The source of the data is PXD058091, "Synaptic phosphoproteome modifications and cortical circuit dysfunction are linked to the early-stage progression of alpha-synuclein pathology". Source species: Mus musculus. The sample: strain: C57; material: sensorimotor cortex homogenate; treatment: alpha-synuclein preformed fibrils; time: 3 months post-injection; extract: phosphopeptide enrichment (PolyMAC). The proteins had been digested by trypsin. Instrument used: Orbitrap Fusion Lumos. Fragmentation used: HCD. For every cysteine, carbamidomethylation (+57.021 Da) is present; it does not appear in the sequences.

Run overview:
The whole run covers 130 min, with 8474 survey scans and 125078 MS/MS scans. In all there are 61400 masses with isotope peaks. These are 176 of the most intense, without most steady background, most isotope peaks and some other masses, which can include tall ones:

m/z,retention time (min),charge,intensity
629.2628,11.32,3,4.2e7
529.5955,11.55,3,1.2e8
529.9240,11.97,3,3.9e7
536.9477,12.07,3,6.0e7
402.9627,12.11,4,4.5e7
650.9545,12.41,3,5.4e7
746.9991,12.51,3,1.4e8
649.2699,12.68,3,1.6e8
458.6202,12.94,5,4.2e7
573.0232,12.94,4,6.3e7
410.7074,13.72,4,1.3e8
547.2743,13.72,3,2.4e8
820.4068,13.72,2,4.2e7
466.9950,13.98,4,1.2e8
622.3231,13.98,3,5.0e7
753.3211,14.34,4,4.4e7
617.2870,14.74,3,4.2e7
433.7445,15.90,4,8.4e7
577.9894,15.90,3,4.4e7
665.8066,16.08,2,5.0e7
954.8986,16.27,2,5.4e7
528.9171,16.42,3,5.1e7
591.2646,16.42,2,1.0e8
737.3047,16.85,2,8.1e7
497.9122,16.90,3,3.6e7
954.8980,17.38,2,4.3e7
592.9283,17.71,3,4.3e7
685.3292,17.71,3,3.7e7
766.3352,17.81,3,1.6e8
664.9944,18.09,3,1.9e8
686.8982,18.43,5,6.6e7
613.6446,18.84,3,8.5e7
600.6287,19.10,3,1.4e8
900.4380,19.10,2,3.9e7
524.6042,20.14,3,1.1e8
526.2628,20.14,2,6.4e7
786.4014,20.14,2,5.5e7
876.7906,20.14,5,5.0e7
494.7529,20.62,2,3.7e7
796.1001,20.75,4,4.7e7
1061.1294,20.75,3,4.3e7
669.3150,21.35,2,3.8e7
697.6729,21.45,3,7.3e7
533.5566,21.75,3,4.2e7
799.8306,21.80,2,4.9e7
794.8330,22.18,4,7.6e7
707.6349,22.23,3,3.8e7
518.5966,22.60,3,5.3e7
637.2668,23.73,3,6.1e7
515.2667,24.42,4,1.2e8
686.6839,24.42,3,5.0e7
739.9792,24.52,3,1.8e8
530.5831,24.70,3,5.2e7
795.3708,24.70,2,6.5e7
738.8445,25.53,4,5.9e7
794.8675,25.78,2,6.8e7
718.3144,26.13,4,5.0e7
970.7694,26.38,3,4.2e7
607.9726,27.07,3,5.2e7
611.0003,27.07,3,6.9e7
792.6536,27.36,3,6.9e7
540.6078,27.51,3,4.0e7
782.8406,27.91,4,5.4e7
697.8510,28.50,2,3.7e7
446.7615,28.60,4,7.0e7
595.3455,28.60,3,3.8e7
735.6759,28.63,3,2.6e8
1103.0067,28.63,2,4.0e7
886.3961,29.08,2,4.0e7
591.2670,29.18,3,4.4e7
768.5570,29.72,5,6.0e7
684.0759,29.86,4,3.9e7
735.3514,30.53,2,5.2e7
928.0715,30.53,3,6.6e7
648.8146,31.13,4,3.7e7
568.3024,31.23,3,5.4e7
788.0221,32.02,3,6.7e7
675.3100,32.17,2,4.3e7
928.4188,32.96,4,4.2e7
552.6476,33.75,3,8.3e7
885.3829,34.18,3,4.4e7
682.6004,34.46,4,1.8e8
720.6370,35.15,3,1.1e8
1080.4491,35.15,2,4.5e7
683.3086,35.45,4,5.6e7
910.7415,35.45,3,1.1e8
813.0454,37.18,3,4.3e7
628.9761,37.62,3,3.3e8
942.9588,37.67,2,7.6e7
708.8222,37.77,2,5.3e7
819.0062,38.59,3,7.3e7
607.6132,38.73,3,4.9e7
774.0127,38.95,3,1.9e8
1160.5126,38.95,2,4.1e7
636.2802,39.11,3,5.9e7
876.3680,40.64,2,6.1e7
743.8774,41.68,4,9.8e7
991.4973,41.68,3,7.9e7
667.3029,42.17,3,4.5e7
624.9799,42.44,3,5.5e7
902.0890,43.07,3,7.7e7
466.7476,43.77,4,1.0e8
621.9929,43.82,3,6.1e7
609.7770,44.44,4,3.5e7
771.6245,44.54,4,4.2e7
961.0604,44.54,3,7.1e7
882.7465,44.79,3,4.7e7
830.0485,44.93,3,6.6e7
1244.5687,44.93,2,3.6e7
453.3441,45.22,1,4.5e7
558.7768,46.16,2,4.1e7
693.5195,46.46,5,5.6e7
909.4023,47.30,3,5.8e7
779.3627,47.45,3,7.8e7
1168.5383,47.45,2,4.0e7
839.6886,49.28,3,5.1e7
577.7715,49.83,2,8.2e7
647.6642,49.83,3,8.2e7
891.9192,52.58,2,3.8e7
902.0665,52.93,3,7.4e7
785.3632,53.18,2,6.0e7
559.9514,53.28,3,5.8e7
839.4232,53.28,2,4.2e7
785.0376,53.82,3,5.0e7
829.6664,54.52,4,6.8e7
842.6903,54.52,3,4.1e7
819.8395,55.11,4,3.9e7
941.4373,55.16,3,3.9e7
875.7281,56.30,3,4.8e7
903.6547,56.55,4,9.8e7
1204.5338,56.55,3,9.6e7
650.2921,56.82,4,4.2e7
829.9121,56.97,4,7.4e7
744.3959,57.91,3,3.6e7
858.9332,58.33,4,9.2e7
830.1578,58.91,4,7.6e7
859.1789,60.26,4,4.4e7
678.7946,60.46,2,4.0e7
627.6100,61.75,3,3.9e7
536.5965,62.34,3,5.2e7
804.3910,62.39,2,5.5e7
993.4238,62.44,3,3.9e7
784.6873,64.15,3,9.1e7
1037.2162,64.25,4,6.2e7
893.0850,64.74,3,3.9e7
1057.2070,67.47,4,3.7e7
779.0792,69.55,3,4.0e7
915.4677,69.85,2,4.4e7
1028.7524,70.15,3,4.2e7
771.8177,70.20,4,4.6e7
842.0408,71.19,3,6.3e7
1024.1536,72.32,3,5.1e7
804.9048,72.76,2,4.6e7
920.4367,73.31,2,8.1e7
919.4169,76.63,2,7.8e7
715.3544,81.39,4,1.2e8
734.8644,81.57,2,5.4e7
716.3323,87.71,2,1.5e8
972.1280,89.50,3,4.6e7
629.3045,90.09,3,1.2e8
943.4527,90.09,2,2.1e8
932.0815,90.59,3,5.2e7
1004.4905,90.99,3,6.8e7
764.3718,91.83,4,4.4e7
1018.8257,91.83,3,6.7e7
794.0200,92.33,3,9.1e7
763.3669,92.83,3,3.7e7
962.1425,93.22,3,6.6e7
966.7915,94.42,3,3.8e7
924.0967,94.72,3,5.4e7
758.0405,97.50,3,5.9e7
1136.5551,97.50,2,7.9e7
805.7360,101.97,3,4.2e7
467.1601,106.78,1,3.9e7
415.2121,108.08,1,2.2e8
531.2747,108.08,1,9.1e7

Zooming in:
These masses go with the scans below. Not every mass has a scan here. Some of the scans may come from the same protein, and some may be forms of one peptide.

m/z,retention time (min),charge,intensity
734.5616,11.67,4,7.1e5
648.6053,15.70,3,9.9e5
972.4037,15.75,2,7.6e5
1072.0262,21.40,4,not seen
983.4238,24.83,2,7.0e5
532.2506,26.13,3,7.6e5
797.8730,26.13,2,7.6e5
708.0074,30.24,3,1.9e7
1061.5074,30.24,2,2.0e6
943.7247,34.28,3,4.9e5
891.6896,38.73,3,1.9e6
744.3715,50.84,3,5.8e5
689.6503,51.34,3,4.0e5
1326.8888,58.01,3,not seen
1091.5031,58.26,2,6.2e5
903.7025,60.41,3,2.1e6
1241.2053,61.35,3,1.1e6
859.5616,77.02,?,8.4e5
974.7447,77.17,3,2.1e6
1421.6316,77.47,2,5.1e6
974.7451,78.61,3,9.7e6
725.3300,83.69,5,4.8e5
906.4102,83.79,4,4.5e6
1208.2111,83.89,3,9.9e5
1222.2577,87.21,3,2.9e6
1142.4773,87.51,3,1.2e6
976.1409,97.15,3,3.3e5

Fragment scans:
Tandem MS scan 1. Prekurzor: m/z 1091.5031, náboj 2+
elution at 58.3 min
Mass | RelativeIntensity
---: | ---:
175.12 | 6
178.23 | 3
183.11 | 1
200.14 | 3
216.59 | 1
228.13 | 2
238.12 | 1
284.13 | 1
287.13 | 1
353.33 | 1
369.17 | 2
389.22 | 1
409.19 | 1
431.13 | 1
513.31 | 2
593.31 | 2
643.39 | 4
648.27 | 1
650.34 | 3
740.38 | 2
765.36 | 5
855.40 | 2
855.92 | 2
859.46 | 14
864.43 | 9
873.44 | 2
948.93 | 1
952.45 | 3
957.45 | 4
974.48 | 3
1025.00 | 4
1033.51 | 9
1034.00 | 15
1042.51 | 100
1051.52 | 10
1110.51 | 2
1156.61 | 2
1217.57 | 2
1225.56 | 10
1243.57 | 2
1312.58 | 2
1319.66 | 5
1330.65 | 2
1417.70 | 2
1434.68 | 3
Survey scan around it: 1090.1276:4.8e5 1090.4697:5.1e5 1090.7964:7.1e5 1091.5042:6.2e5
Labelled peaks: 175.12 [y(1) +R] | 643.39 [y(5)] | 859.46 [y(7) +SE] | 974.48 [y(8) +D] | 228.13 [b(3) +GLG] | 650.34 [b(6) +EHR] | 765.36 [b(7) +D] | 957.45 [y(8)-17] | 1156.61 [y(10)-98] | 1319.66 [y(11)-98] | 1434.68 [y(12)-98] | 864.43 [y(14)-98^2+] | 1110.51 [b(10)-98] | 1225.56 [b(11)-98] | 1312.58 [b(12)-98] | 200.14 [a(3)] | 1042.51 [precursor-98^2+] | 409.19 [int(HRD)]
Shortlist:
  GLGEHRDYLS[Phospho]DSELNQLR | very high
From: Protein bassoon (Bsn, O88737)

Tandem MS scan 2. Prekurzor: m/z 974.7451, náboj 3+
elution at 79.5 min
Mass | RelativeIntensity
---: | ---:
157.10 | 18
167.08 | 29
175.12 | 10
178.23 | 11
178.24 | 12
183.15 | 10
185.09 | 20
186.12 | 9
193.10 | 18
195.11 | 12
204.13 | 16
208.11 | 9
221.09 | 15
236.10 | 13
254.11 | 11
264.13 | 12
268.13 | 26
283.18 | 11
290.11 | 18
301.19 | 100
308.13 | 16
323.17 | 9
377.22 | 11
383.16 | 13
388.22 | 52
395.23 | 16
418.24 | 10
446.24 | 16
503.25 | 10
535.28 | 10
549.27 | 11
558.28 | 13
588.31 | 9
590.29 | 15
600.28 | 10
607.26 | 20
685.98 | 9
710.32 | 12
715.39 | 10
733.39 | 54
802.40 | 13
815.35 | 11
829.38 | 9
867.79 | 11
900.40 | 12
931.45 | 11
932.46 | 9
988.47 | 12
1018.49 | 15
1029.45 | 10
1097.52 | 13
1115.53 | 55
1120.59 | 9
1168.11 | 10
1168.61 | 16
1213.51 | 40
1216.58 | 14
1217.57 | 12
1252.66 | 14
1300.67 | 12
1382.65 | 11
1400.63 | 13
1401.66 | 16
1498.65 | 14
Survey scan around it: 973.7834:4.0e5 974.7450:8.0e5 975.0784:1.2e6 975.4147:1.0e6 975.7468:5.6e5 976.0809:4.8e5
Labelled peaks: 204.13 [y(2) +GK] | 301.19 [y(3) +P] | 388.22 [y(4) +S] | 535.28 [y(5) +F] | 733.39 [y(7) +PT] | 1213.51 [y(11)] | 607.26 [y(11)^2+] | 1498.65 [y(14) +PST] | 221.09 [b(2) +GY] | 308.13 [b(3) +S] | 186.12 [y(2)-18] | 283.18 [y(3)-18] | 802.40 [y(8)-98] | 931.45 [y(9)-98] | 1018.49 [y(10)-98] | 1115.53 [y(11)-98] | 558.28 [y(11)-98^2+] | 1216.58 [y(12)-98] | 290.11 [b(3)-18] | 193.10 [a(2)] | 157.10 [int(SP-28)] | 167.08 [int(SP-18)] | 185.09 [int(SP)] | 195.11 [int(PP)] | 395.23 [int(SPPL)]
Shortlist:
  GYSYFTGSSPPLS[Phospho]PSTPSES[Phospho]PTFSPGK | very low
  GYSYFTGSS[Phospho]PPLSPSTPSES[Phospho]PTFSPGK | very low
  GYSYFTGS[Phospho]SPPLSPSTPSES[Phospho]PTFSPGK | very low
  GYSYFT[Phospho]GSSPPLSPSTPSES[Phospho]PTFSPGK | very low
Same sequence; the site is what is uncertain.
From: Protein bassoon (Bsn, O88737)

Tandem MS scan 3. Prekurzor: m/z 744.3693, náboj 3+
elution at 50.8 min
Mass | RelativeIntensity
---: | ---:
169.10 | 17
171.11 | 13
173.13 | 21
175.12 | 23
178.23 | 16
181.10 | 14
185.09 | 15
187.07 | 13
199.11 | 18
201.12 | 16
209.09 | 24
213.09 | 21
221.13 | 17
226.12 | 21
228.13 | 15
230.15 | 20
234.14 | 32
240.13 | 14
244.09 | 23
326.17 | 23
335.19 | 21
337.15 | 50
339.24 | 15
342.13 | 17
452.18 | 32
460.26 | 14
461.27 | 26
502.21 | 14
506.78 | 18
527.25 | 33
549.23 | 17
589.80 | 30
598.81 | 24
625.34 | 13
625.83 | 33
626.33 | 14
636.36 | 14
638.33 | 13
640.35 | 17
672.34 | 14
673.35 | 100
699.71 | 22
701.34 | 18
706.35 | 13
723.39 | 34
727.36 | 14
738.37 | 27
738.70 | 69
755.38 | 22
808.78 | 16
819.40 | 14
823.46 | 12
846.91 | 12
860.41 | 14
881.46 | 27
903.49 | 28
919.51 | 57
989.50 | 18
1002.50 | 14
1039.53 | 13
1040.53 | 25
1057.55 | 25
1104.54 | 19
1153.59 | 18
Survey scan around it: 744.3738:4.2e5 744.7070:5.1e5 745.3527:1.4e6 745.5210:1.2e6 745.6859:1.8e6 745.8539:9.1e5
Labelled peaks: 234.14 [y(2) +SK] | 335.19 [y(3) +T] | 636.36 [y(6) +STL] | 723.39 [y(7) +S] | 919.51 [y(9) +PV] | 460.26 [y(9)^2+] | 881.46 [y(16)^2+] | 209.09 [b(2)-18] | 337.15 [b(3)-18] | 452.18 [b(4)-18] | 549.23 [b(5)-18] | 903.49 [b(8)-18] | 199.11 [a(2)] | 738.37 [precursor-18^3+] | 738.70 [precursor-17^3+] | 326.17 [int(DPL)] | 339.24 [int(PLK)]
Shortlist:
  EPQDPLKLHSS[Phospho]PVSSTLTSK | moderate
  EPQDPLKLHS[Phospho]SPVSSTLTSK | very low
Same sequence; the site is what is uncertain.
From: Protein bassoon (Bsn, O88737)

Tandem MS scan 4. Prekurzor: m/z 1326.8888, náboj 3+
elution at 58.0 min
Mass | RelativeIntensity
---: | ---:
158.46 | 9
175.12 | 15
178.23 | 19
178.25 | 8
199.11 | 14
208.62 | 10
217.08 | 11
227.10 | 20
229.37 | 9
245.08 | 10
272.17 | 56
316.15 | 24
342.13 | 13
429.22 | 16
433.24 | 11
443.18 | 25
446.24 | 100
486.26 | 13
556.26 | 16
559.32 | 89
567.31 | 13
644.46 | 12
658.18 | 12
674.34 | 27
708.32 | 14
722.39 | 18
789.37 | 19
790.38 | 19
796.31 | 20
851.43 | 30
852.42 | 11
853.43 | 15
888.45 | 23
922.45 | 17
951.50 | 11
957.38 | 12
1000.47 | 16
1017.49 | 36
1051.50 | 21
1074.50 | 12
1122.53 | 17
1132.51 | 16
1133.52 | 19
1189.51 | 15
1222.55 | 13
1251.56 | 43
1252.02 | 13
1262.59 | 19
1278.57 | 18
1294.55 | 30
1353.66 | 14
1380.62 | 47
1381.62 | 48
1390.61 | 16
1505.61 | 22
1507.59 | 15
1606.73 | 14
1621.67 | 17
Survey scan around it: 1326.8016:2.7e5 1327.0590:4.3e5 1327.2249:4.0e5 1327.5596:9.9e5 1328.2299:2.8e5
Labelled peaks: 175.12 [y(1) +R] | 446.24 [y(4) +PSS] | 559.32 [y(5) +L] | 674.34 [y(6) +D] | 789.37 [y(7) +D] | 888.45 [y(8) +V] | 1017.49 [y(9) +E] | 1132.51 [y(10) +D] | 1390.61 [y(12) +EE] | 1505.61 [y(13) +D] | 217.08 [b(2) +TD] | 316.15 [b(3) +V] | 486.26 [b(5) +LG] | 722.39 [b(7) +VH] | 851.43 [b(8) +E] | 922.45 [b(9) +A] | 1051.50 [b(10) +E] | 1122.53 [b(11) +A] | 1380.62 [b(13) +EE] | 1606.73 [b(15) +PE] | 1000.47 [y(9)-17] | 567.31 [b(6)-18] | 199.11 [int(EP-28)] | 227.10 [int(EP)] | 1133.52 [y(10) M+1] | 1381.62 [b(13) M+1]
Shortlist:
  TDVLGVHEAEAEEPEAGKS[Phospho]EAEDDEEDEVDDLPSSR | very high
From: Isoform 2 of Kinase suppressor of Ras 1 (Ksr1, Q61097-2) (or a close relative)

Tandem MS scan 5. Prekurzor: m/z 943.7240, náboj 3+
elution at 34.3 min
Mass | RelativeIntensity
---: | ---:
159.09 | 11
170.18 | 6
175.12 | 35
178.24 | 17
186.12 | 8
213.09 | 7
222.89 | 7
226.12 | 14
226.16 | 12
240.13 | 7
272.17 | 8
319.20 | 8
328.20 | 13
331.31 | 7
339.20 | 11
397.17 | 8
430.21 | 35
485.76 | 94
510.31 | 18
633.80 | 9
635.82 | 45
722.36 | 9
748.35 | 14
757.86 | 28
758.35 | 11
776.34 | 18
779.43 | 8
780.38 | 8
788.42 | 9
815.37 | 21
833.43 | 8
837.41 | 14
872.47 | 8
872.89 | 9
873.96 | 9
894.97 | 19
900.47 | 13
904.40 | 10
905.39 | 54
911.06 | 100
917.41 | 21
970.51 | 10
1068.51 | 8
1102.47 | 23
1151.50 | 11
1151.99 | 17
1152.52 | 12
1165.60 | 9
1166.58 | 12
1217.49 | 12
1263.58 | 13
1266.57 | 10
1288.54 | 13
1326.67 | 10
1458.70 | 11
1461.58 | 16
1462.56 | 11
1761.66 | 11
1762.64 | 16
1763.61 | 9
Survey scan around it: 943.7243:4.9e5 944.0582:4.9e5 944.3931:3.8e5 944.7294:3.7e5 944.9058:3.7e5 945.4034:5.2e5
Labelled peaks: 175.12 [y(1) +R] | 328.20 [y(5)^2+] | 970.51 [y(7) +WE] | 485.76 [y(7)^2+] | 635.82 [y(10)^2+ +NAD] | 757.86 [y(12)^2+ +ED] | 815.37 [y(13)^2+ +D] | 872.89 [y(14)^2+ +D] | 430.21 [b(4)] | 776.34 [b(7) +CSV] | 904.40 [b(8) +Q] | 510.31 [y(4)-17] | 1068.51 [y(8)-17] | 1151.50 [y(19)-98^2+] | 1102.47 [b(10)-98] | 1217.49 [b(11)-98] | 1461.58 [b(13)-98] | 1761.66 [b(16)-98] | 748.35 [a(7)] | 911.06 [precursor-98^3+] | 226.12 [int(QP)] | 159.09 [imm(W)]
Shortlist:
  RSADCSVQT[Phospho]DDEDNADWEQPVRR | high
From: Protein bassoon (Bsn, O88737)

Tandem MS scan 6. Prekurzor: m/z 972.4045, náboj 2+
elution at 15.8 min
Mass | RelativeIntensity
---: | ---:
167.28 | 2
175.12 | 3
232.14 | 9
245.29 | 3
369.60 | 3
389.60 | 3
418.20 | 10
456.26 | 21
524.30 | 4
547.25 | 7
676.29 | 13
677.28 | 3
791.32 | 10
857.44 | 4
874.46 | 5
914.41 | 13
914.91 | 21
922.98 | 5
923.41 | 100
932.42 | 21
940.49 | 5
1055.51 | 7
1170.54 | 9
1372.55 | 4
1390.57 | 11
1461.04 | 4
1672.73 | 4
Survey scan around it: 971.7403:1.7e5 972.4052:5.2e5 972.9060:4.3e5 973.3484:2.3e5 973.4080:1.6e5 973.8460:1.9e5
Labelled peaks: 175.12 [y(1) +R] | 232.14 [y(2) +G] | 418.20 [y(4) +GE] | 676.29 [y(6) +EE] | 791.32 [y(7) +D] | 456.26 [b(4)] | 857.44 [b(8)] | 1390.57 [y(13)-98] | 940.49 [b(9)-98] | 1055.51 [b(10)-98] | 1170.54 [b(11)-98] | 923.41 [precursor-98^2+]
Shortlist:
  RIADSSVQT[Phospho]DDEEGEGR | high
  RIADSS[Phospho]VQTDDEEGEGR | very low
  RIADS[Phospho]SVQTDDEEGEGR | very low
Same sequence; the site is what is uncertain.
From: Protein bassoon (Bsn, O88737)

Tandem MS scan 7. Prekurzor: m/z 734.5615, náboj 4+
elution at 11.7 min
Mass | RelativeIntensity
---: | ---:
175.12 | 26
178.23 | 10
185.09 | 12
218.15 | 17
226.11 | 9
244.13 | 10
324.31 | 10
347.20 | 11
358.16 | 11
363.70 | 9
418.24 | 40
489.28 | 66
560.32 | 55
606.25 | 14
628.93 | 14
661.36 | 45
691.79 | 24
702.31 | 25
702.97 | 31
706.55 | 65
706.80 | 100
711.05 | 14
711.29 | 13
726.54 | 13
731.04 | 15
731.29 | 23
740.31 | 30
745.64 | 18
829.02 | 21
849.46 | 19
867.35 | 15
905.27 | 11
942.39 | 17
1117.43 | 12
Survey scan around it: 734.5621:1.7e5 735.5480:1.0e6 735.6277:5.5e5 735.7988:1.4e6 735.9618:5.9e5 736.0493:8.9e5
Labelled peaks: no assignments
Shortlist: no reliable match

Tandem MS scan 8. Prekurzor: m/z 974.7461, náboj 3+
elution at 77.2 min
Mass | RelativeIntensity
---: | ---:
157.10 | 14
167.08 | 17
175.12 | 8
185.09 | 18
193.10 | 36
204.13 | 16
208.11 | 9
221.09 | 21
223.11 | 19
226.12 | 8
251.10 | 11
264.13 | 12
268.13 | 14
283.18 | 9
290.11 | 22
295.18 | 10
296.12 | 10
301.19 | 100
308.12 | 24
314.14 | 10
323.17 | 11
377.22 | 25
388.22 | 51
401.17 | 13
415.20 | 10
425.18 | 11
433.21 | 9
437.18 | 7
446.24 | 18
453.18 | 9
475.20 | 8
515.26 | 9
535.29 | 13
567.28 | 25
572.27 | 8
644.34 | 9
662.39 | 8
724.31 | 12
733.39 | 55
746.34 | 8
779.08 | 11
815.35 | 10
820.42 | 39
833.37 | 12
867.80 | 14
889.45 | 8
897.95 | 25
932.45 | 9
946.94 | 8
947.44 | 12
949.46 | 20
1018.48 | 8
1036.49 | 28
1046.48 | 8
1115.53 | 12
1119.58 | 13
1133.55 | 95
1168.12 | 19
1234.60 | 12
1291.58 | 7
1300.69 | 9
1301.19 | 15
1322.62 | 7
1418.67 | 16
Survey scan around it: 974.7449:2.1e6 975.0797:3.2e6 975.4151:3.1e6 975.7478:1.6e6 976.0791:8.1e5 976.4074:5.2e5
Labelled peaks: 204.13 [y(2) +GK] | 301.19 [y(3) +P] | 388.22 [y(4) +S] | 535.29 [y(5) +F] | 733.39 [y(7) +PT] | 820.42 [y(8) +S] | 949.46 [y(9) +E] | 1036.49 [y(10) +S] | 1133.55 [y(11) +P] | 567.28 [y(11)^2+] | 1234.60 [y(12) +T] | 1418.67 [y(14) +PS] | 946.94 [y(18)^2+] | 221.09 [b(2) +GY] | 308.12 [b(3) +S] | 283.18 [y(3)-18] | 1018.48 [y(10)-18] | 1115.53 [y(11)-18] | 897.95 [y(18)-98^2+] | 290.11 [b(3)-18] | 453.18 [b(4)-18] | 193.10 [a(2)] | 157.10 [int(PS-28)] | 167.08 [int(PS-18)] | 185.09 [int(PS)] | 223.11 [int(YS-28)] | 251.10 [int(YS)] | 296.12 [int(PSE-18)] | 314.14 [int(PSE)] | 401.17 [int(PSES)] | 433.21 [int(SPTF)] | 947.44 [y(18)^2+ M+1]
Shortlist:
  GYSYFTGSS[Phospho]PPLS[Phospho]PSTPSESPTFSPGK | moderate
  GYSYFT[Phospho]GSSPPLS[Phospho]PSTPSESPTFSPGK | very low
  GYSYFTGS[Phospho]SPPLS[Phospho]PSTPSESPTFSPGK | very low
Same sequence; the site is what is uncertain.
From: Protein bassoon (Bsn, O88737)

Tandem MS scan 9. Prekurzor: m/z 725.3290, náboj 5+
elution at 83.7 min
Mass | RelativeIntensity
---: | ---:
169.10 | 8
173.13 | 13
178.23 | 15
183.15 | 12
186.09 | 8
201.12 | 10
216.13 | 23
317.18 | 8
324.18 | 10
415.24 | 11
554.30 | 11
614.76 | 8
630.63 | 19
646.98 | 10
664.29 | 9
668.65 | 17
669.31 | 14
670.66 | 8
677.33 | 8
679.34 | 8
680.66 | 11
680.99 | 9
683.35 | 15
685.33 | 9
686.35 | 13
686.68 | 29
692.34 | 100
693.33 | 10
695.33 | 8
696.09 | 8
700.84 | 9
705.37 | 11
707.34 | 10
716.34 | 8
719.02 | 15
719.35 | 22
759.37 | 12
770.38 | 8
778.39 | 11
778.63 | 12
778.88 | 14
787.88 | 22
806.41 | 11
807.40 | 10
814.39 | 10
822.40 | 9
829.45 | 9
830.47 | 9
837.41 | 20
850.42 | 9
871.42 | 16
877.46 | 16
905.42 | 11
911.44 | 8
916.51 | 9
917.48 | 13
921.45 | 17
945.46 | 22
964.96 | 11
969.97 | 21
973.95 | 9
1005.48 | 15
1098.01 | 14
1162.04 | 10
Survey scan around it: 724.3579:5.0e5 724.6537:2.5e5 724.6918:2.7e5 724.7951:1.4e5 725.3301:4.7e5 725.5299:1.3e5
Labelled peaks: 554.30 [y(4)] | 683.35 [y(5) +E] | 814.39 [y(6) +M] | 685.33 [y(11)^2+] | 806.41 [y(13)^2+ +EL] | 921.45 [y(15)^2+ +TE] | 969.97 [y(16)^2+ +P] | 646.98 [y(16)^3+] | 216.13 [b(2) +SK] | 317.18 [b(3) +T] | 1162.04 [y(20)-98^2+] | 695.33 [b(7)-17]
Shortlist:
  SKTPPSNLS[Phospho]PIEDAS[Phospho]PTEELRQAAEMEELHR | low
  SKTPPS[Phospho]NLSPIEDAS[Phospho]PTEELRQAAEMEELHR | very low
  SKTPPS[Phospho]NLS[Phospho]PIEDASPTEELRQAAEMEELHR | very low
Same sequence; the site is what is uncertain.
From: Protein bassoon (Bsn, O88737)

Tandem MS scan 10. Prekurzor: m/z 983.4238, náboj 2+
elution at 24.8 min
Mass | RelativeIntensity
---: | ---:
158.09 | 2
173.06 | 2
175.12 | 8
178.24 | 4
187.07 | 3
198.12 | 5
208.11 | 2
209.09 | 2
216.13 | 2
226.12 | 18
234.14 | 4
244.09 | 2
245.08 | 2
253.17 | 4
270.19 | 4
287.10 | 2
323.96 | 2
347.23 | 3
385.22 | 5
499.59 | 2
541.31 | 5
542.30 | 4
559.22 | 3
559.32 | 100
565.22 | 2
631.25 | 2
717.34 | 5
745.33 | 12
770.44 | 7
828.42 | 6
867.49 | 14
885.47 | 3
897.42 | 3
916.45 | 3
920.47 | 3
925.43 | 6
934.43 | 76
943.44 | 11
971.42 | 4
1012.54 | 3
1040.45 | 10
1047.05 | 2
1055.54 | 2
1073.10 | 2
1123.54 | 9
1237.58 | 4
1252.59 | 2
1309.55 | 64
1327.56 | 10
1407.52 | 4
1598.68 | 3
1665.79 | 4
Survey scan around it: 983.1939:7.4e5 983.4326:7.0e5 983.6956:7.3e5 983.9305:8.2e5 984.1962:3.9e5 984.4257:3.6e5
Labelled peaks: 175.12 [y(1) +R] | 559.32 [y(5)] | 828.42 [y(8) +GPD] | 270.19 [b(2) +LR] | 385.22 [b(3) +D] | 745.33 [b(6) +ACE] | 971.42 [b(8) +PE] | 1407.52 [b(12)] | 158.09 [y(1)-17] | 541.31 [y(5)-18] | 542.30 [y(5)-17] | 897.42 [y(9)-98] | 1123.54 [y(11)-98] | 1252.59 [y(12)-98] | 1598.68 [y(15)-98] | 253.17 [b(2)-17] | 1040.45 [b(9)-98] | 1309.55 [b(12)-98] | 934.43 [precursor-98^2+] | 187.07 [int(DA)]
Shortlist:
  LRDACEPES[Phospho]GPDPSTVR | very high
From: Protein bassoon (Bsn, O88737)

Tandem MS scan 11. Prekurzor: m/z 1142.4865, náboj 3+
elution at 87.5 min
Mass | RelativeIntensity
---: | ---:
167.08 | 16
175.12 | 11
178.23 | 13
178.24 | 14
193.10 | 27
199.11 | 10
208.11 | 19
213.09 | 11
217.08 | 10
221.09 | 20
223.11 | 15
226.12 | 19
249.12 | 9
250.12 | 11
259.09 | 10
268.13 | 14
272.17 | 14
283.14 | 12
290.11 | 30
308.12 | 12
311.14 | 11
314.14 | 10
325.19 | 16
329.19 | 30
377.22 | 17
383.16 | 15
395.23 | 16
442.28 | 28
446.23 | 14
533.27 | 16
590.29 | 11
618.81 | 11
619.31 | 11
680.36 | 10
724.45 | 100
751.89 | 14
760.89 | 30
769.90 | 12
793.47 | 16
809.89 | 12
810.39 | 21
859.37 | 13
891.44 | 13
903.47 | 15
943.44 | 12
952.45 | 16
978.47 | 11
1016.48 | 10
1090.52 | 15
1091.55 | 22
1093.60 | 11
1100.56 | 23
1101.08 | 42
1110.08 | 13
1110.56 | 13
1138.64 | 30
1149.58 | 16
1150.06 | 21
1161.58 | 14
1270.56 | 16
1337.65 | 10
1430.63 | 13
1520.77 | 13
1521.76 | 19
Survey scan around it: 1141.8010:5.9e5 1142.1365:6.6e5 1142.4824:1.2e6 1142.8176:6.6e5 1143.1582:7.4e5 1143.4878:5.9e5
Labelled peaks: 175.12 [y(1) +R] | 272.17 [y(2) +P] | 329.19 [y(3) +G] | 442.28 [y(4) +L] | 724.45 [y(7) +PGK] | 891.44 [y(8) +S[Phospho]] | 618.81 [y(11)^2+ +PTF] | 221.09 [b(2) +GY] | 308.12 [b(3) +S] | 793.47 [y(8)-98] | 1138.64 [y(11)-98] | 809.89 [y(15)-98^2+] | 952.45 [y(18)-98^2+] | 290.11 [b(3)-18] | 193.10 [a(2)] | 314.14 [int(PSE)] | 395.23 [int(SPPL)] | 619.31 [y(11)^2+ M+1] | 810.39 [y(15)-98^2+ M+1]
Shortlist:
  GYSYFT[Phospho]GSSPPLSPSTPSES[Phospho]PTFS[Phospho]PGKLGPR | very low
  GYSYFT[Phospho]GSSPPLSPST[Phospho]PSESPTFS[Phospho]PGKLGPR | very low
  GYSYFT[Phospho]GSSPPLSPS[Phospho]TPSESPTFS[Phospho]PGKLGPR | very low
  GYSYFT[Phospho]GSSPPLSPSTPS[Phospho]ESPTFS[Phospho]PGKLGPR | very low
Same sequence; the site is what is uncertain.
From: Protein bassoon (Bsn, O88737), if the peptide is right

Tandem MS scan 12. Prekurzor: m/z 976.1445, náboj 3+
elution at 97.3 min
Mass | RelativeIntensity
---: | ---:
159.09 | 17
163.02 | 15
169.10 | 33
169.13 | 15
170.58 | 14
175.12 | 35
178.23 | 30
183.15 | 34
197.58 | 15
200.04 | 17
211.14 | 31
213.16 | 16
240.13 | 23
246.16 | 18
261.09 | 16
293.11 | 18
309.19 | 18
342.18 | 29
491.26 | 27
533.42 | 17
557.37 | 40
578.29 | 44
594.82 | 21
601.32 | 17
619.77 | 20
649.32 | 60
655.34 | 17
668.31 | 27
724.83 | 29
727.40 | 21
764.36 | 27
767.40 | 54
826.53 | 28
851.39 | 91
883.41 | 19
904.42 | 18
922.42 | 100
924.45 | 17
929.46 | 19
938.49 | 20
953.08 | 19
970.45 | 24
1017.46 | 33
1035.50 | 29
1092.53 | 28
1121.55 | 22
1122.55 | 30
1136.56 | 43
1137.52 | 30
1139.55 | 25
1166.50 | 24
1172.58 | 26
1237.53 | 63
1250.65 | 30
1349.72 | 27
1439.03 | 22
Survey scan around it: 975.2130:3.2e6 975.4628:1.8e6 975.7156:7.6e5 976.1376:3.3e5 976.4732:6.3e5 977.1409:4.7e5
Labelled peaks: 175.12 [y(1) +R] | 491.26 [y(4) +SQT] | 578.29 [y(5) +S] | 649.32 [y(6) +A] | 764.36 [y(7) +D] | 851.39 [y(8) +S] | 922.42 [y(9) +A] | 1035.50 [y(10) +L] | 1136.56 [y(11) +T] | 213.16 [b(2) +LV] | 1166.50 [b(9)] | 1237.53 [b(10) +A] | 904.42 [y(9)-18] | 1139.55 [b(10)-98] | 970.45 [precursor-17^3+] | 169.10 [int(AP)] | 183.15 [int(PI-28)] | 211.14 [int(PI)] | 342.18 [int(PIM)] | 159.09 [imm(W)]
Shortlist:
  LVWQQS[Phospho]SQEAPIMVITLASDASSQTR | low
  LVWQQSS[Phospho]QEAPIMVITLASDASSQTR | very low
Same sequence; the site is what is uncertain.
From: Protein bassoon (Bsn, O88737)

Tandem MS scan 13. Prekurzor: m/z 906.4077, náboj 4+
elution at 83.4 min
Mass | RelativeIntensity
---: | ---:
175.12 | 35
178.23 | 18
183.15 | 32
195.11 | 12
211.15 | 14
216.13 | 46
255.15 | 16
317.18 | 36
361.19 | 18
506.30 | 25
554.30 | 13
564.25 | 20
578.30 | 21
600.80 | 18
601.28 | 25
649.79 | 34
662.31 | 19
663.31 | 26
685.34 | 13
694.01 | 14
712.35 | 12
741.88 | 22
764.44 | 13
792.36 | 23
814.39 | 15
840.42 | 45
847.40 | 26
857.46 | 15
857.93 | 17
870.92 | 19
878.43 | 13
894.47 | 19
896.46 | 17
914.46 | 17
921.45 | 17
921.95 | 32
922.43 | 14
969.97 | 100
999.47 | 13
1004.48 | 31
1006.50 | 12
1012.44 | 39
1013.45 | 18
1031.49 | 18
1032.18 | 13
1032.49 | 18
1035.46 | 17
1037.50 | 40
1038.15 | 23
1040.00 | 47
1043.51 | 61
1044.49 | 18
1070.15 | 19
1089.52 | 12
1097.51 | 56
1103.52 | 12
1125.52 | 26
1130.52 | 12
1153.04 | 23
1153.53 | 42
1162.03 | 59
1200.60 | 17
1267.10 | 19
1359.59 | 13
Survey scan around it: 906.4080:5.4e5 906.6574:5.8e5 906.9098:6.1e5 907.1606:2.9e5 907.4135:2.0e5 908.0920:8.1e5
Labelled peaks: 175.12 [y(1) +R] | 554.30 [y(4) +ELH] | 814.39 [y(6) +ME] | 685.34 [y(11)^2+] | 741.88 [y(12)^2+ +L] | 870.92 [y(14)^2+ +EE] | 921.45 [y(15)^2+ +T] | 969.97 [y(16)^2+ +P] | 216.13 [b(2) +SK] | 317.18 [b(3) +T] | 712.35 [b(7)] | 1004.48 [y(17)-98^2+] | 1040.00 [y(18)-98^2+] | 1097.51 [y(19)-98^2+] | 1162.03 [y(20)-98^2+] | 1267.10 [y(22)-98^2+] | 894.47 [b(9)-98] | 921.95 [y(15)^2+ M+1]
Shortlist:
  SKTPPSNLS[Phospho]PIEDAS[Phospho]PTEELRQAAEMEELHR | high
  SKTPPS[Phospho]NLSPIEDAS[Phospho]PTEELRQAAEMEELHR | very low
Same sequence; the site is what is uncertain.
From: Protein bassoon (Bsn, O88737)

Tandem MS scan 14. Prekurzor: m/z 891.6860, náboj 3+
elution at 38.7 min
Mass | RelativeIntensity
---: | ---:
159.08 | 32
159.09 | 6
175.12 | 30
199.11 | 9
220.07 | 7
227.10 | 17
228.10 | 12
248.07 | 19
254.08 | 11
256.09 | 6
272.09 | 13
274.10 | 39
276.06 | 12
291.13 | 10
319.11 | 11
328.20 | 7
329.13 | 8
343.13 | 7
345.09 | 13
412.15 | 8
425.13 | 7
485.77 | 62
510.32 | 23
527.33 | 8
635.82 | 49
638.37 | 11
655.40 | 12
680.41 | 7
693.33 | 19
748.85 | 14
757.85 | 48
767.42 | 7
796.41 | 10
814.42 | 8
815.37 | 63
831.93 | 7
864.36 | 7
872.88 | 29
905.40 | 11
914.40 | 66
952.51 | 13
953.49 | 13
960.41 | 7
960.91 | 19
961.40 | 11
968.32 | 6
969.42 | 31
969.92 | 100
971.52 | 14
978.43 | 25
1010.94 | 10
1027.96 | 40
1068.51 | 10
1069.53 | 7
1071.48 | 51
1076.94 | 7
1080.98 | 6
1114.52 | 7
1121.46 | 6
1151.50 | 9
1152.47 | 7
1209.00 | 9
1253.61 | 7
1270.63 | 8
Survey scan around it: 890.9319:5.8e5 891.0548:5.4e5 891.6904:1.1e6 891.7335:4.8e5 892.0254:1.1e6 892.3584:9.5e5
Against scan 5, this peptide measures about 156.11 Da lighter. Shared peaks include scan 5's y(1), y(5)^2+, y(7)^2+, y(10)^2+, y(12)^2+, y(13)^2+ and y(14)^2+.
Labelled peaks: 175.12 [y(1) +R] | 527.33 [y(4) +PVR] | 655.40 [y(5) +Q] | 328.20 [y(5)^2+] | 485.77 [y(7)^2+ +WE] | 1270.63 [y(10) +NAD] | 635.82 [y(10)^2+] | 693.33 [y(11)^2+ +D] | 757.85 [y(12)^2+ +E] | 815.37 [y(13)^2+ +D] | 872.88 [y(14)^2+ +D] | 1076.94 [y(17)^2+ +VQT[Phospho]] | 159.08 [b(2) +SA] | 274.10 [b(3) +D] | 510.32 [y(4)-17] | 638.37 [y(5)-17] | 767.42 [y(6)-17] | 952.51 [y(7)-18] | 953.49 [y(7)-17] | 1068.51 [y(8)-17] | 1253.61 [y(10)-17] | 748.85 [y(12)-18^2+] | 864.36 [y(14)-17^2+] | 914.40 [y(15)-98^2+] | 978.43 [y(16)-98^2+] | 1027.96 [y(17)-98^2+] | 1071.48 [y(18)-98^2+] | 1151.50 [y(19)-98^2+] | 1209.00 [y(20)-98^2+] | 256.09 [b(3)-18] | 220.07 [int(CS-28)] | 248.07 [int(CS)] | 276.06 [int(DC)] | 159.09 [imm(W)]
Shortlist:
  SADCSVQT[Phospho]DDEDNADWEQPVRR | very high
From: Protein bassoon (Bsn, O88737)

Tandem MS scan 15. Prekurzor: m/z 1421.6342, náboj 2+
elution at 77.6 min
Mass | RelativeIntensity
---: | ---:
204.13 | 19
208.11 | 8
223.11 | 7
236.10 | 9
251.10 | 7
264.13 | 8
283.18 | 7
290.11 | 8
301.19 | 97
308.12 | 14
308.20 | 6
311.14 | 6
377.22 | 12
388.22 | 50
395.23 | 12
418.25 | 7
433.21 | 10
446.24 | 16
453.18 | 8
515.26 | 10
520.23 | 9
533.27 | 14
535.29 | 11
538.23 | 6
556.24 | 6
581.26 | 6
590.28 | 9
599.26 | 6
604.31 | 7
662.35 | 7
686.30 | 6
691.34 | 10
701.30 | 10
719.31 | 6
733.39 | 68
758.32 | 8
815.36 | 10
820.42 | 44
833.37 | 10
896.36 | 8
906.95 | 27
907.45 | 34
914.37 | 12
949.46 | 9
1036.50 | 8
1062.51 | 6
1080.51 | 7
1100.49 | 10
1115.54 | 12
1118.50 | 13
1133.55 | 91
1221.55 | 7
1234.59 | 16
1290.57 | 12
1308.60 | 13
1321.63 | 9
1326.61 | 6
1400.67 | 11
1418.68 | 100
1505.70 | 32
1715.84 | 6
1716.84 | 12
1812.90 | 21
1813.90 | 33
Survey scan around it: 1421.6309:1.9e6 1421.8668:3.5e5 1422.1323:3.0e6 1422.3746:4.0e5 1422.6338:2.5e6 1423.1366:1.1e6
Labelled peaks: 204.13 [y(2) +GK] | 301.19 [y(3) +P] | 388.22 [y(4) +S] | 535.29 [y(5) +F] | 733.39 [y(7) +PT] | 820.42 [y(8) +S] | 949.46 [y(9) +E] | 1036.50 [y(10) +S] | 1133.55 [y(11) +P] | 1234.59 [y(12) +T] | 1321.63 [y(13) +S] | 1418.68 [y(14) +P] | 1505.70 [y(15) +S] | 1715.84 [y(17) +PL] | 1812.90 [y(18) +P] | 906.95 [y(18)^2+] | 308.12 [b(3) +GYS] | 283.18 [y(3)-18] | 1115.54 [y(11)-18] | 1400.67 [y(14)-18] | 290.11 [b(3)-18] | 453.18 [b(4)-18] | 701.30 [b(6)-18] | 758.32 [b(7)-18] | 1326.61 [b(13)-98] | 223.11 [int(YS-28)] | 251.10 [int(YS)] | 308.20 [int(PPL)] | 311.14 [int(YF)] | 395.23 [int(PPLS)] | 433.21 [int(SPTF)] | 599.26 [int(PSTPSE)] | 907.45 [y(18)^2+ M+1] | 1716.84 [y(17) M+1] | 1813.90 [y(18) M+1]
Shortlist:
  GYSYFTGSS[Phospho]PPLSPSTPSESPTFSPGK | moderate
  GYSYFTGS[Phospho]SPPLSPSTPSESPTFSPGK | very low
Same sequence; the site is what is uncertain.
From: Protein bassoon (Bsn, O88737)

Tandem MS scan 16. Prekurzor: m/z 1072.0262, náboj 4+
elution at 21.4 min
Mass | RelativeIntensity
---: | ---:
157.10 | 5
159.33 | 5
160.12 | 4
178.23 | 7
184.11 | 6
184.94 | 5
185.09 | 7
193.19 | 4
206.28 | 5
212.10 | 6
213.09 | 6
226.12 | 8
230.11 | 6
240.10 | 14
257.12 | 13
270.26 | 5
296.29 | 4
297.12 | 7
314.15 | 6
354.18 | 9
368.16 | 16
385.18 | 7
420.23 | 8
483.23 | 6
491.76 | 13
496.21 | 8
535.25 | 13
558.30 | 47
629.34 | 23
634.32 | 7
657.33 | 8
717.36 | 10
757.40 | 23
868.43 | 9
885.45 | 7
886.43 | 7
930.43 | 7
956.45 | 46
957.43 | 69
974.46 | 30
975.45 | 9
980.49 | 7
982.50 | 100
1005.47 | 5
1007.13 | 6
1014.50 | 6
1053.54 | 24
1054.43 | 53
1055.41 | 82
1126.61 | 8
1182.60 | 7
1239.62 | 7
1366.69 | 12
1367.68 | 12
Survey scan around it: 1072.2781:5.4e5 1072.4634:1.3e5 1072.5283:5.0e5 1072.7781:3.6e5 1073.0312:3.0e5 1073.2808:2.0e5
Labelled peaks: 558.30 [y(5)] | 629.34 [y(6) +A] | 757.40 [y(7) +Q] | 885.45 [y(8) +Q] | 982.50 [y(9) +P] | 491.76 [y(9)^2+] | 1053.54 [y(10) +A] | 1366.69 [y(13) +GQQ] | 230.11 [b(2) +QT] | 886.43 [b(9)] | 1014.50 [b(10) +Q] | 1239.62 [b(12) +PQ] | 483.23 [y(9)-17^2+] | 212.10 [b(2)-18] | 213.09 [b(2)-17] | 868.43 [b(9)-18] | 314.15 [int(QQG)] | 354.18 [int(QPQ)] | 385.18 [int(QQQ)]
Shortlist:
  QTPSGTASRQPQTQQQQQQQQQQQGLGQQAPQQAPSQAR | high
From: Protein bassoon (Bsn, O88737)

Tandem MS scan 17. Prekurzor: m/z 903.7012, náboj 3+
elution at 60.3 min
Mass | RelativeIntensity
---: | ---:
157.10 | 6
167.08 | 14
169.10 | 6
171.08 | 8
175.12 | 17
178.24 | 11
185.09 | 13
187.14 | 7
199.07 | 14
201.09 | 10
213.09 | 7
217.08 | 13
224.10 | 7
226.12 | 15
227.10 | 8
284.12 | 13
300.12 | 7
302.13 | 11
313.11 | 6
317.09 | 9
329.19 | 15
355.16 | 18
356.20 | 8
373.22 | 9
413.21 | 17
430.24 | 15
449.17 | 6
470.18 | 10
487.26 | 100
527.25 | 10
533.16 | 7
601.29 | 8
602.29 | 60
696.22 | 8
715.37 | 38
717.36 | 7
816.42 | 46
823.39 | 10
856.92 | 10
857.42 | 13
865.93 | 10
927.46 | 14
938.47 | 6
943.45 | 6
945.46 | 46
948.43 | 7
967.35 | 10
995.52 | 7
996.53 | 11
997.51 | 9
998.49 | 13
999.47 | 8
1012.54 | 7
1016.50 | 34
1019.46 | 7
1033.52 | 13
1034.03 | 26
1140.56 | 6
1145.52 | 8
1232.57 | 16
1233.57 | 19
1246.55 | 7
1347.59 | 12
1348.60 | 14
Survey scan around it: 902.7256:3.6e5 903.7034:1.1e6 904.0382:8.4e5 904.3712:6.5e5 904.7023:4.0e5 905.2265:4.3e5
Labelled peaks: 175.12 [y(1) +R] | 373.22 [y(3) +PT] | 430.24 [y(4) +G] | 487.26 [y(5) +G] | 602.29 [y(6) +D] | 715.37 [y(7) +L] | 816.42 [y(8) +T] | 945.46 [y(9) +E] | 1016.50 [y(10) +A] | 1145.52 [y(11) +E] | 1232.57 [y(12) +S] | 1347.59 [y(13) +D] | 356.20 [y(3)-17] | 413.21 [y(4)-17] | 927.46 [y(9)-18] | 998.49 [y(10)-18] | 999.47 [y(10)-17] | 317.09 [b(3)-18] | 533.16 [b(5)-18] | 696.22 [b(6)-18] | 967.35 [b(9)-18] | 157.10 [int(SP-28)] | 167.08 [int(SP-18)] | 185.09 [int(SP)] | 199.07 [int(SE-18)] | 201.09 [int(EA)] | 217.08 [int(SE)] | 284.12 [int(AET-18)] | 302.13 [int(AET)] | 1233.57 [y(12) M+1] | 1348.60 [y(13) M+1]
Shortlist:
  SSCSEYSPSPS[Phospho]LDSEAETLDGGPTR | very low
  SSCSEYS[Phospho]PSPSLDSEAETLDGGPTR | very low
  SSCSEYSPS[Phospho]PSLDSEAETLDGGPTR | very low
  SSCS[Phospho]EYSPSPSLDSEAETLDGGPTR | very low
Same sequence; the site is what is uncertain.
From: Protein bassoon (Bsn, O88737), if the peptide is right

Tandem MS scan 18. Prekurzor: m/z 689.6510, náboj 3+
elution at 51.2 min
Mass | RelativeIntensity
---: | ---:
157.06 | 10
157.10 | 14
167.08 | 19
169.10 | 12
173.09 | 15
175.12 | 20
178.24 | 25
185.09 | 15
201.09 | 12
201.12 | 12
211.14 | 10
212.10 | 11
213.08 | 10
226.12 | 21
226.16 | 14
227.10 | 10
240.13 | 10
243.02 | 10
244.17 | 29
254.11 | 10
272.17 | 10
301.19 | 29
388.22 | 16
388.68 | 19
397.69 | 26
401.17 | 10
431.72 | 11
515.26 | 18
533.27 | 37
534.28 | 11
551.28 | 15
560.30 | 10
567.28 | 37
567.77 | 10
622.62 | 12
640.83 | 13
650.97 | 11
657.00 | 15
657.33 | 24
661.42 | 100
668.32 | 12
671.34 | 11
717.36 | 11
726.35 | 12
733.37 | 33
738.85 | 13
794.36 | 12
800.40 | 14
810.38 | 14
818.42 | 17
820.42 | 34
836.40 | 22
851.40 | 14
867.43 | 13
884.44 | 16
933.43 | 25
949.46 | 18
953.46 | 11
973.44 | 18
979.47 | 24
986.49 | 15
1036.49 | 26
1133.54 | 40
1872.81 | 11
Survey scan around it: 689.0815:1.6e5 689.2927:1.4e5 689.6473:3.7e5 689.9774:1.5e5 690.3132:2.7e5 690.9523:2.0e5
Labelled peaks: 301.19 [y(3) +PGK] | 388.22 [y(4) +S] | 733.37 [y(7) +PTF] | 820.42 [y(8) +S] | 949.46 [y(9) +E] | 1036.49 [y(10) +S] | 1133.54 [y(11) +P] | 567.28 [y(11)^2+] | 157.06 [b(2)-18] | 254.11 [b(3)-18] | 551.28 [b(6)-98] | 836.40 [b(9)-98] | 657.00 [precursor-98^3+] | 401.17 [int(PSES)] | 657.33 [precursor-98^3+ M+1]
Shortlist:
  SSPPLS[Phospho]PSTPSESPTFSPGK | low
  SS[Phospho]PPLSPSTPSESPTFSPGK | very low
  S[Phospho]SPPLSPSTPSESPTFSPGK | very low
Same sequence; the site is what is uncertain.
From: Protein bassoon (Bsn, O88737)

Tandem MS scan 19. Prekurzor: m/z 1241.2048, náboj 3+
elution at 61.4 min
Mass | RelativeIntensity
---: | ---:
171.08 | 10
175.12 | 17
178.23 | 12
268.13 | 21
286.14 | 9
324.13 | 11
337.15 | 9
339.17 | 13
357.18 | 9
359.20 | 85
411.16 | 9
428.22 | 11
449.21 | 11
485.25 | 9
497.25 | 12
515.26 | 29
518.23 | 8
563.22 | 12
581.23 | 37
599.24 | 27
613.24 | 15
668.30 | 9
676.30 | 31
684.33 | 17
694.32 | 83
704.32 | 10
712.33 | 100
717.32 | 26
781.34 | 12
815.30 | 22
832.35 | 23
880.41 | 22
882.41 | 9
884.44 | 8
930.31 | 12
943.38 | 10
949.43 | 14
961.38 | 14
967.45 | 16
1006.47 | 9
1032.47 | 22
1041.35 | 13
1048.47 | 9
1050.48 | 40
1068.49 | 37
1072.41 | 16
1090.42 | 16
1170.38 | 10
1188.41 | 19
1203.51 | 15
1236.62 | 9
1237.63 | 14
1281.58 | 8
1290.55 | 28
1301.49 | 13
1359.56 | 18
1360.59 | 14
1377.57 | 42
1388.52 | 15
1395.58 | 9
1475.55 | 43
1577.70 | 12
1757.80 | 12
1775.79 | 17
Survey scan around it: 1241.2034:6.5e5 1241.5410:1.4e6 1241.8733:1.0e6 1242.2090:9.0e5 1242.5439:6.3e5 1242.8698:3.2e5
Labelled peaks: 175.12 [y(1) +R] | 359.20 [y(3) +PS] | 613.24 [y(5) +SS[Phospho]] | 815.30 [y(7) +SD] | 930.31 [y(8) +D] | 1188.41 [y(10) +EE] | 1301.49 [y(11) +L] | 1388.52 [y(12) +S] | 1475.55 [y(13) +S] | 324.13 [b(3) +GEH] | 411.16 [b(4) +S] | 599.24 [b(6) +ST] | 712.33 [b(7) +L] | 880.41 [b(9) +PA] | 967.45 [b(10) +S] | 1068.49 [b(11) +T] | 428.22 [y(4)-98] | 515.26 [y(5)-98] | 717.32 [y(7)-98] | 832.35 [y(8)-98] | 961.38 [y(9)-98] | 1041.35 [y(9)-18] | 1090.42 [y(10)-98] | 1203.51 [y(11)-98] | 1290.55 [y(12)-98] | 1377.57 [y(13)-98] | 1577.70 [y(15)-98] | 1775.79 [y(17)-98] | 581.23 [b(6)-18] | 694.32 [b(7)-18] | 949.43 [b(10)-18] | 1050.48 [b(11)-18] | 684.33 [a(7)] | 268.13 [int(STP-18)] | 286.14 [int(STP)] | 357.18 [int(PAST)] | 449.21 [int(TPSY)]
Shortlist:
  GEHSSTLPASTPSYTSGTSPTSLSSLEEDSDSS[Phospho]PSR | high
From: Protein bassoon (Bsn, O88737)

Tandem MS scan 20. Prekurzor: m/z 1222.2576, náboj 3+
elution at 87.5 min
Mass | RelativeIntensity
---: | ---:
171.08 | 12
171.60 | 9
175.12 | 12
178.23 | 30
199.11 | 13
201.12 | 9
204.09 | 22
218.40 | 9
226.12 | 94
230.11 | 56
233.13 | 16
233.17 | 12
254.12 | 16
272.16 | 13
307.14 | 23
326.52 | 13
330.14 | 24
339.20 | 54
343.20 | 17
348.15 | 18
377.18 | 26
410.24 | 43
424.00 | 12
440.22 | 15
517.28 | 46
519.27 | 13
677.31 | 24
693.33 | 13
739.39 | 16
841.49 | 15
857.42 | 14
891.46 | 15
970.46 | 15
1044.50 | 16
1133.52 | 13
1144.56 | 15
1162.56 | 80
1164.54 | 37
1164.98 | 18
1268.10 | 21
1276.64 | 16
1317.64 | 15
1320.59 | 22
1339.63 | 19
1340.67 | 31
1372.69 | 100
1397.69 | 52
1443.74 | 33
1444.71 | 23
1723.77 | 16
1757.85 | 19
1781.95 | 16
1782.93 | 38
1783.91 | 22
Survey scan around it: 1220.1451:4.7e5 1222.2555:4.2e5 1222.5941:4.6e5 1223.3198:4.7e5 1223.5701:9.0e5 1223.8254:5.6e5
Labelled peaks: 307.14 [y(2) +CK] | 517.28 [y(4) +PI] | 677.31 [y(5) +C] | 891.46 [y(7) +TL] | 1162.56 [y(10) +PSS] | 1372.69 [y(12) +PL] | 1443.74 [y(13) +A] | 1781.95 [y(16) +PQI] | 1144.56 [y(10)-18] | 254.12 [b(3)-98] | 440.22 [b(5)-98] | 330.14 [int(SPY-18)] | 339.20 [int(PQI)] | 348.15 [int(SPY)] | 410.24 [int(PQIA)]
Shortlist:
  S[Phospho]PSVSPDRGSTPTSPYSVPQIAPLPSSTLCPICK with an M+1 precursor | very low
  SPSVSPDRGSTPTS[Phospho]PYSVPQIAPLPSSTLCPICK with an M+1 precursor | very low
  SPSVSPDRGST[Phospho]PTSPYSVPQIAPLPSSTLCPICK with an M+1 precursor | very low
  SPSVS[Phospho]PDRGSTPTSPYSVPQIAPLPSSTLCPICK with an M+1 precursor | very low
Same sequence; the site is what is uncertain.
From: Protein bassoon (Bsn, O88737), if the peptide is right

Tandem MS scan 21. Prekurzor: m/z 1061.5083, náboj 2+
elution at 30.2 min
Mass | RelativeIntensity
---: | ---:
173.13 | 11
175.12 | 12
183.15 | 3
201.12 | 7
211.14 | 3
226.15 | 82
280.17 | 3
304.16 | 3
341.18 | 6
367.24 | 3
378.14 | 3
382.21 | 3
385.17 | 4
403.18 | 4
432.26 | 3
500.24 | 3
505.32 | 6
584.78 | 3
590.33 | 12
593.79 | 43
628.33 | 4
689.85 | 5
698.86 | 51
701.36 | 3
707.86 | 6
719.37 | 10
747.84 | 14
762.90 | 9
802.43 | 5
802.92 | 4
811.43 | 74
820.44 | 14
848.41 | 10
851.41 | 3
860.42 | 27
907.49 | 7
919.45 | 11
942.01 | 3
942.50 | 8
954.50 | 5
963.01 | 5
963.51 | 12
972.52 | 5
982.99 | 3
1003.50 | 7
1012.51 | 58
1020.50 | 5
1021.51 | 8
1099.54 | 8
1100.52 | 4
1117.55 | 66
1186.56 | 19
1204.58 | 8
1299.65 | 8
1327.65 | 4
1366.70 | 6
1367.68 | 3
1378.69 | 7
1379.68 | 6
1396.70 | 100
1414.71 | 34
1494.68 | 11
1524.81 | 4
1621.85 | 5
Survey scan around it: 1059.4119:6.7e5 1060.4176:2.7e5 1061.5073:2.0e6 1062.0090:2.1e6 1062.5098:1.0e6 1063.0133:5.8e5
Labelled peaks: 175.12 [y(1) +R] | 304.16 [y(2) +E] | 432.26 [y(3) +K] | 590.33 [y(5) +SA] | 719.37 [y(6) +E] | 848.41 [y(7) +E] | 919.45 [y(8) +A] | 1020.50 [y(9) +T] | 1117.55 [y(10) +P] | 1494.68 [y(13) +PLS[Phospho]] | 747.84 [y(13)^2+] | 860.42 [y(15)^2+ +PK] | 201.12 [b(2) +SL] | 403.18 [b(4) +SD] | 500.24 [b(5) +P] | 628.33 [b(6) +K] | 701.36 [y(6)-18] | 1099.54 [y(10)-18] | 1100.52 [y(10)-17] | 1186.56 [y(11)-98] | 593.79 [y(11)-98^2+] | 1299.65 [y(12)-98] | 1396.70 [y(13)-98] | 698.86 [y(13)-98^2+] | 1524.81 [y(14)-98] | 762.90 [y(14)-98^2+] | 1621.85 [y(15)-98] | 811.43 [y(15)-98^2+] | 851.41 [y(15)-18^2+] | 385.17 [b(4)-18] | 907.49 [b(9)-98] | 173.13 [a(2)] | 1012.51 [precursor-98^2+] | 183.15 [int(PL-28)] | 211.14 [int(PL)] | 226.15 [int(PK)] | 341.18 [int(DPK)] | 378.14 [int(PLS[Phospho])]
Shortlist:
  SLSDPKPLS[Phospho]PTAEESAKER | very high
From: Protein bassoon (Bsn, O88737)

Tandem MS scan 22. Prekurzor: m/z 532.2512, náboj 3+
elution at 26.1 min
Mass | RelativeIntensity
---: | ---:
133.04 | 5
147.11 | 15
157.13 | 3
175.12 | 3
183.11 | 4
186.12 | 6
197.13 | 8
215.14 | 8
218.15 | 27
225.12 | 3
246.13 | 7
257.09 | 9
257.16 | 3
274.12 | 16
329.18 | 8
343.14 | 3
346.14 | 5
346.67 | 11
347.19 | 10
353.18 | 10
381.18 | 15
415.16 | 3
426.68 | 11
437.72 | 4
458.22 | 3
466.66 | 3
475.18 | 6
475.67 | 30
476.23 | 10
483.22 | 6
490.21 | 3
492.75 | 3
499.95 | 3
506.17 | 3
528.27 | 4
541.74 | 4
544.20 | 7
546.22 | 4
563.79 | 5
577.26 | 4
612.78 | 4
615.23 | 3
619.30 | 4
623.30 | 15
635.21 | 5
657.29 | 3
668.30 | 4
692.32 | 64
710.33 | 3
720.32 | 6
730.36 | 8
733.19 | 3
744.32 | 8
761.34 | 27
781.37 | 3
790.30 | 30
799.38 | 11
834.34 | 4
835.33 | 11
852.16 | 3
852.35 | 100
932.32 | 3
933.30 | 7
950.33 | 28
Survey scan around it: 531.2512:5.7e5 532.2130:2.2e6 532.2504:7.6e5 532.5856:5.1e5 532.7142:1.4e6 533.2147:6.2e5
Labelled peaks: 147.11 [y(1) +K] | 730.36 [y(6)] | 541.74 [y(9)^2+ +GKS[Phospho]] | 577.26 [y(10)^2+ +A] | 612.78 [y(11)^2+ +A] | 799.38 [y(7)-98] | 492.75 [y(9)-98^2+] | 563.79 [y(11)-98^2+] | 668.30 [y(12)-17^2+] | 225.12 [b(2)-18] | 353.18 [b(3)-18] | 215.14 [a(2)]
Shortlist:
  ELQAAGKS[Phospho]PEDLEK | high
From: Glucose-6-phosphate isomerase (Gpi, P06745)

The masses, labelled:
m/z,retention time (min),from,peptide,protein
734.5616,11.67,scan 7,unassigned,-
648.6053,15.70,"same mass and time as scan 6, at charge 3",RIADSSVQT[Phospho]DDEEGEGR (site uncertain),Bsn
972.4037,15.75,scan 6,RIADSSVQT[Phospho]DDEEGEGR (site uncertain),Bsn
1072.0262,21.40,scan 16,QTPSGTASRQPQTQQQQQQQQQQQGLGQQAPQQAPSQAR,Bsn
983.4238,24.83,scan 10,LRDACEPES[Phospho]GPDPSTVR,Bsn
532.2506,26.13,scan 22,ELQAAGKS[Phospho]PEDLEK,Gpi
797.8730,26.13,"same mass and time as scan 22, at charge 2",ELQAAGKS[Phospho]PEDLEK,Gpi
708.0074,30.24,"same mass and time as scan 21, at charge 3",SLSDPKPLS[Phospho]PTAEESAKER,Bsn
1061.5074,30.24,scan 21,SLSDPKPLS[Phospho]PTAEESAKER,Bsn
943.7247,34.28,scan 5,RSADCSVQT[Phospho]DDEDNADWEQPVRR,Bsn
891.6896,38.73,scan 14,SADCSVQT[Phospho]DDEDNADWEQPVRR,Bsn
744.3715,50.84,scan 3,EPQDPLKLHSS[Phospho]PVSSTLTSK (site uncertain),Bsn
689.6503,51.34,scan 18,SSPPLS[Phospho]PSTPSESPTFSPGK (site uncertain),Bsn
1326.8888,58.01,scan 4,TDVLGVHEAEAEEPEAGKS[Phospho]EAEDDEEDEVDDLPSSR,Ksr1 (or a close relative)
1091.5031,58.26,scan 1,GLGEHRDYLS[Phospho]DSELNQLR,Bsn
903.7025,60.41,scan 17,SSCSEYSPSPS[Phospho]LDSEAETLDGGPTR (only a guess),"Bsn, if the peptide is right"
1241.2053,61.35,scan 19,GEHSSTLPASTPSYTSGTSPTSLSSLEEDSDSS[Phospho]PSR,Bsn
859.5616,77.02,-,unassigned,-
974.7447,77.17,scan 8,GYSYFTGSS[Phospho]PPLS[Phospho]PSTPSESPTFSPGK (site uncertain),Bsn
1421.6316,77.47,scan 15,GYSYFTGSS[Phospho]PPLSPSTPSESPTFSPGK (site uncertain),Bsn
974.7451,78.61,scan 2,GYSYFTGSSPPLS[Phospho]PSTPSES[Phospho]PTFSPGK (site uncertain),Bsn
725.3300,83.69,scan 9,SKTPPSNLS[Phospho]PIEDAS[Phospho]PTEELRQAAEMEELHR (site uncertain),Bsn
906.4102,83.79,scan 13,SKTPPSNLS[Phospho]PIEDAS[Phospho]PTEELRQAAEMEELHR (site uncertain),Bsn
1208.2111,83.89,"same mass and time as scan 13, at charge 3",SKTPPSNLS[Phospho]PIEDAS[Phospho]PTEELRQAAEMEELHR (site uncertain),Bsn
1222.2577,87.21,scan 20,S[Phospho]PSVSPDRGSTPTSPYSVPQIAPLPSSTLCPICK with an M+1 precursor (only a guess),"Bsn, if the peptide is right"
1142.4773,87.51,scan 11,GYSYFT[Phospho]GSSPPLSPSTPSES[Phospho]PTFS[Phospho]PGKLGPR (only a guess),"Bsn, if the peptide is right"
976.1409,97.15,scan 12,LVWQQS[Phospho]SQEAPIMVITLASDASSQTR (site uncertain),Bsn

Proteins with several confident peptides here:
- Scans 1, 2, 3, 5, 6, 8, 9, 10, 12, 13, 14, 15, 16, 18, 19 and 21: 13 peptides of Protein bassoon (Bsn, O88737). These scans cover residues 987-1022, 1100-1130, 1360-1379, 1474-1500, 1548-1573, 2570-2603, 2614-2636, 2858-2876, 3013-3030 and 3775-3813 of its 3942 residues. Scans 11, 17 and 20 may belong here too.